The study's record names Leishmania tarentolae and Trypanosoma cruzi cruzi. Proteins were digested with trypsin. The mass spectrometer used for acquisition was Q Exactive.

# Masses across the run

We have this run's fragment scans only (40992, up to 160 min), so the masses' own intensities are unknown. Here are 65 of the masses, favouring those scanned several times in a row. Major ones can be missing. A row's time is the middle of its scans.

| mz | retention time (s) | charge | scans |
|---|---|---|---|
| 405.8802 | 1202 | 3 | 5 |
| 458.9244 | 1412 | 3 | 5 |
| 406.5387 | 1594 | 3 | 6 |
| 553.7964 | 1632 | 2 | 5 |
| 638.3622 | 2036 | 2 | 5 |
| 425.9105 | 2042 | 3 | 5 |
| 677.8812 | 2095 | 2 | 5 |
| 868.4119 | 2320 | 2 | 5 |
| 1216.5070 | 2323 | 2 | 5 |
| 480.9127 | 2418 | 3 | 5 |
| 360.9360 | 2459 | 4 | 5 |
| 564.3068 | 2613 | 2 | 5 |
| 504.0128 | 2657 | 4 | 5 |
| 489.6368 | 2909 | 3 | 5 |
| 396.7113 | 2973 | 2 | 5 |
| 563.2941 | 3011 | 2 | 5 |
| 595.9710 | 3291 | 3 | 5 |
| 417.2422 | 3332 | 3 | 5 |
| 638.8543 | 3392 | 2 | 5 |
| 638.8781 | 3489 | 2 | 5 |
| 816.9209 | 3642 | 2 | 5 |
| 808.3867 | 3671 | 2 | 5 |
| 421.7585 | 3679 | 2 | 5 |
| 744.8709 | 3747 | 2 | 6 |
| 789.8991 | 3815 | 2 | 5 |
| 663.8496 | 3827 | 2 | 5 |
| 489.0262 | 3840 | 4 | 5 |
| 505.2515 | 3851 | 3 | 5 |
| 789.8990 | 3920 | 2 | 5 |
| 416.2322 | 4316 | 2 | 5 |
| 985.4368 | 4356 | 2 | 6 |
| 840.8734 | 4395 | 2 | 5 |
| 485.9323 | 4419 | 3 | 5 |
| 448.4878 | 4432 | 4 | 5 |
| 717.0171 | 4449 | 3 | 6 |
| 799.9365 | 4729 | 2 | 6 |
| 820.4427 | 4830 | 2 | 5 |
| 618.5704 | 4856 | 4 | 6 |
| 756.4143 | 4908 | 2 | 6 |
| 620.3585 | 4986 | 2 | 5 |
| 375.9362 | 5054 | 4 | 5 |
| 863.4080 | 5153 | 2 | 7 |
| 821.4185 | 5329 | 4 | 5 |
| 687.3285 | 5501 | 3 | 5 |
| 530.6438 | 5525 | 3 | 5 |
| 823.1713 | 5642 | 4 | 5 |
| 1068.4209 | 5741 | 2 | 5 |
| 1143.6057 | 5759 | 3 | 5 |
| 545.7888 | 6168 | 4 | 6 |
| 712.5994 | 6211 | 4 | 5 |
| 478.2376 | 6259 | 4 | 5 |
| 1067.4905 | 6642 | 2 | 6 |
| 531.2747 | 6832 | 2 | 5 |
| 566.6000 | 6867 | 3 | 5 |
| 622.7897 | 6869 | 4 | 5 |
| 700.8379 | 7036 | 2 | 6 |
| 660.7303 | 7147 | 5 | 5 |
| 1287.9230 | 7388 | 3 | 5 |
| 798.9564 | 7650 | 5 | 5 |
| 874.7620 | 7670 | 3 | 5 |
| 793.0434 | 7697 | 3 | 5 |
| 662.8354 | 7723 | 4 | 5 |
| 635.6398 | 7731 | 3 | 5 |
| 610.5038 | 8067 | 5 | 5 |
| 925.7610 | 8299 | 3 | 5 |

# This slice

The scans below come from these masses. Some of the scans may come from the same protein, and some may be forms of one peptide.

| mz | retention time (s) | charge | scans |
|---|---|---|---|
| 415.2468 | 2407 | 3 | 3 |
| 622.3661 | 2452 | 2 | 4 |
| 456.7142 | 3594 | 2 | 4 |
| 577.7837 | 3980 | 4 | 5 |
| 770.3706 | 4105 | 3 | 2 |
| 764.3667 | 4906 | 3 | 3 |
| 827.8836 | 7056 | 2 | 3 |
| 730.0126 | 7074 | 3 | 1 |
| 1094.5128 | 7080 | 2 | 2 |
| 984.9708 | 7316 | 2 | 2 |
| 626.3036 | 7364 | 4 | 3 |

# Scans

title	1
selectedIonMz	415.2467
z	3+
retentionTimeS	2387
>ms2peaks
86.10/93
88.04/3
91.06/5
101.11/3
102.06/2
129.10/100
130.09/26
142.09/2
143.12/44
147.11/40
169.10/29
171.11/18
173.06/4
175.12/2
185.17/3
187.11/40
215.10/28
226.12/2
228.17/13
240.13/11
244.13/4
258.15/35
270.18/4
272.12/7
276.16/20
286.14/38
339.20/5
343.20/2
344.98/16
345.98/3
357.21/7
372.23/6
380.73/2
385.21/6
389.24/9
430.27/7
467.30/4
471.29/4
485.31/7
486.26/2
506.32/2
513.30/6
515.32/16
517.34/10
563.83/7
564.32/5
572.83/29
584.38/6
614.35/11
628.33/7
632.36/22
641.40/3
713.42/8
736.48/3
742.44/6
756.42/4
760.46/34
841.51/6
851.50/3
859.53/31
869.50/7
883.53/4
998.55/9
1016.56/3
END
Putative peptide: VDGIVKDKIEK (99%)
Peaks accounted for:
y1: 147.11
y2: 276.16
y3: 389.24
y4: 517.34
y5: 632.36
y6: 760.46
y6++: 380.73
y7: 859.53
y7++: 430.27
y9++: 515.32
y10++: 572.83
b2: 215.10
b3: 272.12
b4: 385.21
y1-H2O: 129.10
y1-NH3: 130.09
y2-H2O: 258.15
y5-H2O: 614.35
y6-H2O: 742.44
y7-H2O: 841.51
y9-H2O++: 506.32
y10-H2O++: 563.83
y10-NH3++: 564.32
a2: 187.11
a3: 244.13
a4: 357.21
internal GI-CO: 143.12
internal GI: 171.11
internal DG: 173.06
internal VK: 228.17
internal GIV: 270.18
internal DGI: 286.14
internal VKD: 343.20
internal KDK: 372.23
internal VKDK: 471.29
internal KDKI: 485.31
internal DKIE: 486.26
L/I immonium: 86.10
D immonium: 88.04
K immonium: 101.11
E immonium: 102.06

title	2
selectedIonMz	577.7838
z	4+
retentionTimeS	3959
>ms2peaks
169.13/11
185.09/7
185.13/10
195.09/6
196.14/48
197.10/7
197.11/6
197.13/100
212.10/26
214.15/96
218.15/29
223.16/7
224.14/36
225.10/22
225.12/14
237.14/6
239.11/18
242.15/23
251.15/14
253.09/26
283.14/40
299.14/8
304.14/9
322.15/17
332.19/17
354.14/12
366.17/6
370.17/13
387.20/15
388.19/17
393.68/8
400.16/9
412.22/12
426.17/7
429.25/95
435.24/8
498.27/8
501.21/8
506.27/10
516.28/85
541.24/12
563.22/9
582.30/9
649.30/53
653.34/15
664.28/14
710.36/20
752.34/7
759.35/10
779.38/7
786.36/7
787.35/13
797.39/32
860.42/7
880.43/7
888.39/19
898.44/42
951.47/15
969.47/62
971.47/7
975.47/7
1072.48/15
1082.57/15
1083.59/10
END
Putative peptide: QLYFDHTPSHLATSGHSPNAK (99%)
Peaks accounted for:
y2: 218.15
y3: 332.19
y4: 429.25
y5: 516.28
y6: 653.34
y7: 710.36
y8: 797.39
y9: 898.44
y10: 969.47
y11: 1082.57
b2: 242.15
y4-NH3: 412.22
y5-H2O: 498.27
y8-H2O: 779.38
y9-H2O: 880.43
y10-H2O: 951.47
b2-H2O: 224.14
b2-NH3: 225.12
b3-H2O: 387.20
b3-NH3: 388.19
b5-H2O: 649.30
b6-H2O: 786.36
b6-NH3: 787.35
b6-H2O++: 393.68
b7-NH3: 888.39
b9-NH3: 1072.48
a2: 214.15
internal PS: 185.09
internal LA: 185.13
internal GH: 195.09
internal SH-CO: 197.10
internal PN: 212.10
internal HL-CO: 223.16
internal SH: 225.10
internal HT: 239.11
internal HL: 251.15
internal DH: 253.09
internal SPN: 299.14
internal PSH-H2O: 304.14
internal PSH: 322.15
internal DHT: 354.14
internal SPNA: 370.17
internal FDH: 400.16
internal YFD: 426.17
internal PSHL: 435.24
internal FDHT: 501.21
internal PSHLA: 506.27
internal YFDH: 563.22

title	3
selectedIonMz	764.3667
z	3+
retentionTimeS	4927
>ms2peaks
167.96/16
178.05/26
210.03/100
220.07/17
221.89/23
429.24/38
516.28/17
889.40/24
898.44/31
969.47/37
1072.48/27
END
Compared with scan 2, the neutral mass is about 17.03 Da lighter. Shared peaks include scan 2's y4, y5, y9 and y10.
Putative peptide: [Gln->pyro-Glu]-QLYFDHTPSHLATSGHSPNAK (90%)
Peaks accounted for:
y4: 429.24
y5: 516.28
y9: 898.44
y10: 969.47
b9: 1072.48

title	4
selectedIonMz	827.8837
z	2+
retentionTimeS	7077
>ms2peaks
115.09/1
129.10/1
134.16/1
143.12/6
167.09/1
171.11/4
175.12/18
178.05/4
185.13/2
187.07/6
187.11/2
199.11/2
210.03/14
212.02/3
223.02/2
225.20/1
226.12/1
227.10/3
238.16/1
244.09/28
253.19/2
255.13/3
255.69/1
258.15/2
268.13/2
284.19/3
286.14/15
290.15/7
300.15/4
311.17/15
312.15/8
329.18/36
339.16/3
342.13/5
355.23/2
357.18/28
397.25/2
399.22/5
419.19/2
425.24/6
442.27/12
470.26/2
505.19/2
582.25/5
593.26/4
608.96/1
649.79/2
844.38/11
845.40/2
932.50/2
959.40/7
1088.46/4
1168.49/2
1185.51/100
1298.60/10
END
Putative peptide: ADGLLPEDYVYEDR (99%)
Peaks accounted for:
y1: 175.12
y2: 290.15
y3: 419.19
y4: 582.25
y6: 844.38
y7: 959.40
y8: 1088.46
y9: 1185.51
y9++: 593.26
y10: 1298.60
y10++: 649.79
b2: 187.07
b3: 244.09
b4: 357.18
b5: 470.26
y9-NH3: 1168.49
b4-H2O: 339.16
a4: 329.18
a5: 442.27
internal GL-CO: 143.12
internal GL: 171.11
internal PE-CO: 199.11
internal PE: 227.10
internal DGL: 286.14
internal PED: 342.13
internal DGLL: 399.22

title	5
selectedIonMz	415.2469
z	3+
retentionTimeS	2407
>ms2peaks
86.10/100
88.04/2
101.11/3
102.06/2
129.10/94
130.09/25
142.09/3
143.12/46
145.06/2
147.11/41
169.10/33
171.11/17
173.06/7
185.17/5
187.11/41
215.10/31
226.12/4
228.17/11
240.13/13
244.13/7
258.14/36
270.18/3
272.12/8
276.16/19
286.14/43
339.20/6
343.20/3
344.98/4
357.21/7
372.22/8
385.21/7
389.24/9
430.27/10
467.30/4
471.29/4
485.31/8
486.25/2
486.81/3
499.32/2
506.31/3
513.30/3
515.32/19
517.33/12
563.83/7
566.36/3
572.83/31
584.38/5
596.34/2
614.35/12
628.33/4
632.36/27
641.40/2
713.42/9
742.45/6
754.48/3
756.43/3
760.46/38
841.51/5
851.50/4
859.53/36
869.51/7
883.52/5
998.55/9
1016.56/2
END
The same precursor as scan 1 and at about the same time. The peaks in common include scan 1's y3, y4, y5, y6, y7, y7++, y9++ and y10++.
Putative peptide: VDGIVKDKIEK (99%)
Peaks accounted for:
y1: 147.11
y2: 276.16
y3: 389.24
y4: 517.33
y5: 632.36
y6: 760.46
y7: 859.53
y7++: 430.27
y8++: 486.81
y9++: 515.32
y10++: 572.83
b2: 215.10
b3: 272.12
b4: 385.21
y1-H2O: 129.10
y1-NH3: 130.09
y2-H2O: 258.14
y4-H2O: 499.32
y5-H2O: 614.35
y6-H2O: 742.45
y7-H2O: 841.51
y9-H2O++: 506.31
y10-H2O++: 563.83
a2: 187.11
a3: 244.13
a4: 357.21
internal GI-CO: 143.12
internal DG-CO: 145.06
internal GI: 171.11
internal DG: 173.06
internal VK: 228.17
internal GIV: 270.18
internal DGI: 286.14
internal VKD: 343.20
internal KDK: 372.22
internal VKDK: 471.29
internal KDKI: 485.31
L/I immonium: 86.10
D immonium: 88.04
K immonium: 101.11
E immonium: 102.06

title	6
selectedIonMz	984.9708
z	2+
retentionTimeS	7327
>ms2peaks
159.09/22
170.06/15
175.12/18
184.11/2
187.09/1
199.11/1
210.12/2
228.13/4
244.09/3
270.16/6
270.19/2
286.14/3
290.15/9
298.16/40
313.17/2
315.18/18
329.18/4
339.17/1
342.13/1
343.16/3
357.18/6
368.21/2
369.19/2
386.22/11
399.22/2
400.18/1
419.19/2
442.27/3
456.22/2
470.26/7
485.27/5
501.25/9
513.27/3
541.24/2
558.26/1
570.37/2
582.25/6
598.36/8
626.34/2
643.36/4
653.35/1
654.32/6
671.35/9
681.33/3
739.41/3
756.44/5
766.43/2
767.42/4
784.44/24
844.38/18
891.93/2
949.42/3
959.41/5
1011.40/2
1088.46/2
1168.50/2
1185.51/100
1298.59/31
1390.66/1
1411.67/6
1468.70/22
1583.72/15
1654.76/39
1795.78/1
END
Against scan 4, the neutral mass is about 314.17 Da heavier. Recurring here: scan 4's y2, y3, y4, y6, y7, y8, y9 and y10. Shifted by that mass: scan 4's b2 to 501.25 (b4 here), b3 to 558.26 (b5 here), b4 to 671.35 (b6 here), b5 to 784.44 (b7 here).
Putative peptide: WKADGLLPEDYVYEDR (99%)
Peaks accounted for:
y1: 175.12
y2: 290.15
y3: 419.19
y4: 582.25
y5: 681.33
y6: 844.38
y7: 959.41
y8: 1088.46
y9: 1185.51
y10: 1298.59
y11: 1411.67
y12: 1468.70
y13: 1583.72
y14: 1654.76
y15++: 891.93
b2: 315.18
b3: 386.22
b4: 501.25
b5: 558.26
b6: 671.35
b7: 784.44
b2-NH3: 298.16
b3-H2O: 368.21
b3-NH3: 369.19
b5-NH3: 541.24
b6-H2O: 653.35
b6-NH3: 654.32
b7-H2O: 766.43
a6: 643.36
a7: 756.44
internal ADG: 244.09
internal DGL: 286.14
internal PED: 342.13
internal ADGL: 357.18
internal DGLL: 399.22
W immonium: 159.09

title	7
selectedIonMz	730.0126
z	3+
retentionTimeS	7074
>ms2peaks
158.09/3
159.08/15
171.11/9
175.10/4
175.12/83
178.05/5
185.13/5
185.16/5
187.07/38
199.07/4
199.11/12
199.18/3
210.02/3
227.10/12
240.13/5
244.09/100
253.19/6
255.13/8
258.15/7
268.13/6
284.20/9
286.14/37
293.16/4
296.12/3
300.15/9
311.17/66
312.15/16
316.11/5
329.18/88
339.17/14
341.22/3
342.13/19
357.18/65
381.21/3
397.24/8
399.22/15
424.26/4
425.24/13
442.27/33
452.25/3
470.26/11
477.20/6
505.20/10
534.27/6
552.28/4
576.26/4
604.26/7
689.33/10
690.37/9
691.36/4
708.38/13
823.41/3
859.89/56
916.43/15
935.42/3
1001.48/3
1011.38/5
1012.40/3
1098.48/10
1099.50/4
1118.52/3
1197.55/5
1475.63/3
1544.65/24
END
Relative to scan 4, the neutral mass is about 533.26 Da heavier. The peaks in common include that scan's b2, b3, b4, b5 and y1. Moved by the same mass, divided by the ion's charge: scan 4's y2 to 823.41 (y6 here), y9++ to 859.89 (y13++ here), y10++ to 916.43 (y14++ here).
Putative peptide: ADGLLPEDYVYEDRVYDR (99%)
Peaks accounted for:
y1: 175.12
y4: 552.28
y5: 708.38
y6: 823.41
y10++: 689.33
y13++: 859.89
y14++: 916.43
y16++: 1001.48
b2: 187.07
b3: 244.09
b4: 357.18
b5: 470.26
y1-NH3: 158.09
y4-H2O: 534.27
y4-NH3++: 268.13
y5-H2O: 690.37
y5-NH3: 691.36
y7-NH3: 935.42
y8-NH3: 1098.48
y9-NH3: 1197.55
b4-H2O: 339.17
b5-H2O: 452.25
a2: 159.08
a4: 329.18
a5: 442.27
internal GL: 171.11
internal PE-CO: 199.11
internal PE: 227.10
internal GLL: 284.20
internal DGL: 286.14
internal PED: 342.13
internal DGLL: 399.22
internal PEDY: 505.20
internal PEDYV: 604.26

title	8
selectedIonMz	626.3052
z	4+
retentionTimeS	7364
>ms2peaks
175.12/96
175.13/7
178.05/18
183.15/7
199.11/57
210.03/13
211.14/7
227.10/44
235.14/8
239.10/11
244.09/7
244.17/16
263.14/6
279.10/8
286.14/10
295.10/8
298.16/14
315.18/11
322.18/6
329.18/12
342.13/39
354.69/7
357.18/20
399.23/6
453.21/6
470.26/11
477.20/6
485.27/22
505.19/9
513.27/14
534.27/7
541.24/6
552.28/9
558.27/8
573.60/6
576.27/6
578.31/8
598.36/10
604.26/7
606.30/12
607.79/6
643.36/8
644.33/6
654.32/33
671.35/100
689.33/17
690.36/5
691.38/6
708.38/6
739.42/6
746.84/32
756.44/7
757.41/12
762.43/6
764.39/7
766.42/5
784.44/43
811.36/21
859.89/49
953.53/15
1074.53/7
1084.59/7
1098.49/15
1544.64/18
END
Relative to scan 7, this peptide measures about 314.18 Da heavier. Shared peaks include scan 7's y1, y4, y5, y10++ and y13++. Shifted by that mass: scan 7's b3 to 558.27 (b5 here), b4 to 671.35 (b6 here), b5 to 784.44 (b7 here).
Putative peptide: WKADGLLPEDYVYEDRVYDR (99%)
Peaks accounted for:
y1: 175.12
y3: 453.21
y4: 552.28
y5: 708.38
y5++: 354.69
y9++: 607.79
y10++: 689.33
y11++: 746.84
y12++: 811.36
y12+++: 541.24
y13++: 859.89
y13+++: 573.60
b2: 315.18
b5: 558.27
b6: 671.35
b7: 784.44
y4-H2O: 534.27
y8-NH3: 1098.49
b2-NH3: 298.16
b6-NH3: 654.32
b7-H2O: 766.42
a6: 643.36
a7: 756.44
internal LP-CO: 183.15
internal PE-CO: 199.11
internal LP: 211.14
internal PE: 227.10
internal YV-CO: 235.14
internal ADG: 244.09
internal YV: 263.14
internal DY: 279.10
internal DGL: 286.14
internal PED: 342.13
internal ADGL: 357.18
internal DGLL: 399.23
internal PEDY: 505.19
internal PEDYV: 604.26
Likely co-fragmented peptide: HLHREWSQHPLMPVLGDVEPK (4+), giving y2 244.17, y6 644.33, y7 757.41, y9 953.53, b8 1074.53

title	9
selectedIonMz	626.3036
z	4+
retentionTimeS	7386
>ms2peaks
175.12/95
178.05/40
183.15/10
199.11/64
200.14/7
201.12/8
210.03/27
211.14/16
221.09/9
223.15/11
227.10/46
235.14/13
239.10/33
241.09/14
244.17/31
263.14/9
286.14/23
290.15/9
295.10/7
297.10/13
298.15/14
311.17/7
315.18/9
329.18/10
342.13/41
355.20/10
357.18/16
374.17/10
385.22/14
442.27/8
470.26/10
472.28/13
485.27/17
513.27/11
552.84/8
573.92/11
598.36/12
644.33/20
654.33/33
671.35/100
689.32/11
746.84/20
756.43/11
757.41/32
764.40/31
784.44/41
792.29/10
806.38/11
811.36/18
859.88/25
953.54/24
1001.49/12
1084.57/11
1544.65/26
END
Same precursor as scan 8 and at about the same time. Recurring here: that scan's b2, b6, b7, y1, y10++, y11++, y12++ and y13++.
Putative peptide: WKADGLLPEDYVYEDRVYDR (90%)
Peaks accounted for:
y1: 175.12
y2: 290.15
y10++: 689.32
y11++: 746.84
y12++: 811.36
y13++: 859.88
y16++: 1001.49
b2: 315.18
b6: 671.35
b7: 784.44
y6-NH3: 806.38
b2-NH3: 298.15
b6-NH3: 654.33
internal DGL: 286.14
internal PED: 342.13
internal ADGL: 357.18

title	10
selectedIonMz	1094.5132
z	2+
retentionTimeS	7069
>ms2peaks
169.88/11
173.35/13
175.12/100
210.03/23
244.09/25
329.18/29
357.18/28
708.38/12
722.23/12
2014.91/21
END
The same neutral mass as scan 7, at another charge and at about the same time. The peaks in common include that scan's b3, b4, y1 and y5.
Putative peptide: ADGLLPEDYVYEDRVYDR (60%); or another sequence or form (40%)
Peaks accounted for:
y1: 175.12
y5: 708.38
b3: 244.09
b4: 357.18
a4: 329.18

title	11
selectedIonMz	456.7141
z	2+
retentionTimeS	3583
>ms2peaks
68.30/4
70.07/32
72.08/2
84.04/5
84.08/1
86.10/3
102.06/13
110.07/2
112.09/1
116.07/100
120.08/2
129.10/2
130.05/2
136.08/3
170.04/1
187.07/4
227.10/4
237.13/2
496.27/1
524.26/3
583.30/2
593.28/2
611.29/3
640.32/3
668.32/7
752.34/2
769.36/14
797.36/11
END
Putative peptide: RFGYSGEP (99%)
Peaks accounted for:
y1: 116.07
b4: 524.26
b5: 611.29
b6: 668.32
b7: 797.36
y2-H2O: 227.10
b5-H2O: 593.28
a4: 496.27
a5: 583.30
a6: 640.32
a7: 769.36
internal GE: 187.07
P immonium: 70.07
E-H2O immonium: 84.04
E immonium: 102.06
R-NH3 immonium: 112.09
F immonium: 120.08
Y immonium: 136.08

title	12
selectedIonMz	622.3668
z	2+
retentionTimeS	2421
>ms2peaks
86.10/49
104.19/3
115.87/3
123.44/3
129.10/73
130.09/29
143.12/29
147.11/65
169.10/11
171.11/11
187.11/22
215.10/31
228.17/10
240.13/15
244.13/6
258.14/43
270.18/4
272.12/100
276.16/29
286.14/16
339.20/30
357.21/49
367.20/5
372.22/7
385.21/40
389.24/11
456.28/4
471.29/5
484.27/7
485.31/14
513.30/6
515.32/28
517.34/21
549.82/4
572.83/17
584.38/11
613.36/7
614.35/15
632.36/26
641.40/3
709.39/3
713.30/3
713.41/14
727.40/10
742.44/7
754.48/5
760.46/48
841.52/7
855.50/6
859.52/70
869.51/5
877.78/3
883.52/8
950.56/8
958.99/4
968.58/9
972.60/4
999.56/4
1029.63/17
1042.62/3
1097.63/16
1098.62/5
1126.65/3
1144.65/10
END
Same neutral mass as scan 5, in a different charge state and at about the same time. Recurring here: scan 5's y2, y3, y4, y5, y6, y7, y9++ and y10++.
Putative peptide: VDGIVKDKIEK (99%)
Peaks accounted for:
y1: 147.11
y2: 276.16
y3: 389.24
y4: 517.34
y5: 632.36
y6: 760.46
y7: 859.52
y8: 972.60
y9: 1029.63
y9++: 515.32
y10: 1144.65
y10++: 572.83
b2: 215.10
b3: 272.12
b4: 385.21
b5: 484.27
b7: 727.40
b8: 855.50
b9: 968.58
b10: 1097.63
y1-H2O: 129.10
y1-NH3: 130.09
y2-H2O: 258.14
y5-H2O: 614.35
y6-H2O: 742.44
y6-NH3++: 372.22
y7-H2O: 841.52
y10-H2O: 1126.65
b4-H2O: 367.20
b7-H2O: 709.39
b9-H2O: 950.56
a2: 187.11
a3: 244.13
a4: 357.21
a5: 456.28
p-H2O++: 613.36
internal GI-CO: 143.12
internal GI: 171.11
internal VK: 228.17
internal GIV: 270.18
internal DGI: 286.14
internal VKDK: 471.29
internal KDKI: 485.31
L/I immonium: 86.10

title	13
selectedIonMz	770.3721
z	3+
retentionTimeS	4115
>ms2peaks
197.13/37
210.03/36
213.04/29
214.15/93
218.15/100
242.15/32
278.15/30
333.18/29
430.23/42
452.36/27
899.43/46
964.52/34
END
Compared with scan 2, the neutral mass is about 0.99 Da heavier. Recurring here: scan 2's b2 and y2. Moved by the same mass: that scan's y3 to 333.18, y4 to 430.23, y9 to 899.43.
Putative peptide: QLYFDHTPSHLATSGHSPN[Deamidated]AK (90%)
Peaks accounted for:
y2: 218.15
y3: 333.18
y4: 430.23
y9: 899.43
b2: 242.15
a2: 214.15

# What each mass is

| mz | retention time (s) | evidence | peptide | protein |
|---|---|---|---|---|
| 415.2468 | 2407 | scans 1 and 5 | VDGIVKDKIEK | Uncharacterized protein (A0A640KLP6) |
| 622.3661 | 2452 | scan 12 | VDGIVKDKIEK | Uncharacterized protein (A0A640KLP6) |
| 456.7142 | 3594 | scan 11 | RFGYSGEP | Uncharacterized protein (A0A640KLP6) |
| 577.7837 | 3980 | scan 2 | QLYFDHTPSHLATSGHSPNAK | Uncharacterized protein (A0A640KLP6) |
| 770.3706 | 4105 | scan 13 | QLYFDHTPSHLATSGHSPN[Deamidated]AK | Uncharacterized protein (A0A640KLP6) |
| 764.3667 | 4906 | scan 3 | [Gln->pyro-Glu]-QLYFDHTPSHLATSGHSPNAK | Uncharacterized protein (A0A640KLP6) |
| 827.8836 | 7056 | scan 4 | ADGLLPEDYVYEDR | Uncharacterized protein (A0A640KLP6) |
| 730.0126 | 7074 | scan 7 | ADGLLPEDYVYEDRVYDR | Uncharacterized protein (A0A640KLP6) |
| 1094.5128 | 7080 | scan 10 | ADGLLPEDYVYEDRVYDR (uncertain) | Uncharacterized protein (A0A640KLP6), if the peptide is right |
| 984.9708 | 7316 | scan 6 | WKADGLLPEDYVYEDR | Uncharacterized protein (A0A640KLP6) |
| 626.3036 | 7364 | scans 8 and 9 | WKADGLLPEDYVYEDRVYDR | Uncharacterized protein (A0A640KLP6) |

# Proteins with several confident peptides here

- Scans 1, 2, 3, 4, 5, 6, 7, 8, 9, 11, 12 and 13: 7 peptides of Uncharacterized protein (LtaPh_3007200, A0A640KLP6). These scans cover residues 315-366 and 390-397 of its 397 residues. Scan 10 may belong here too.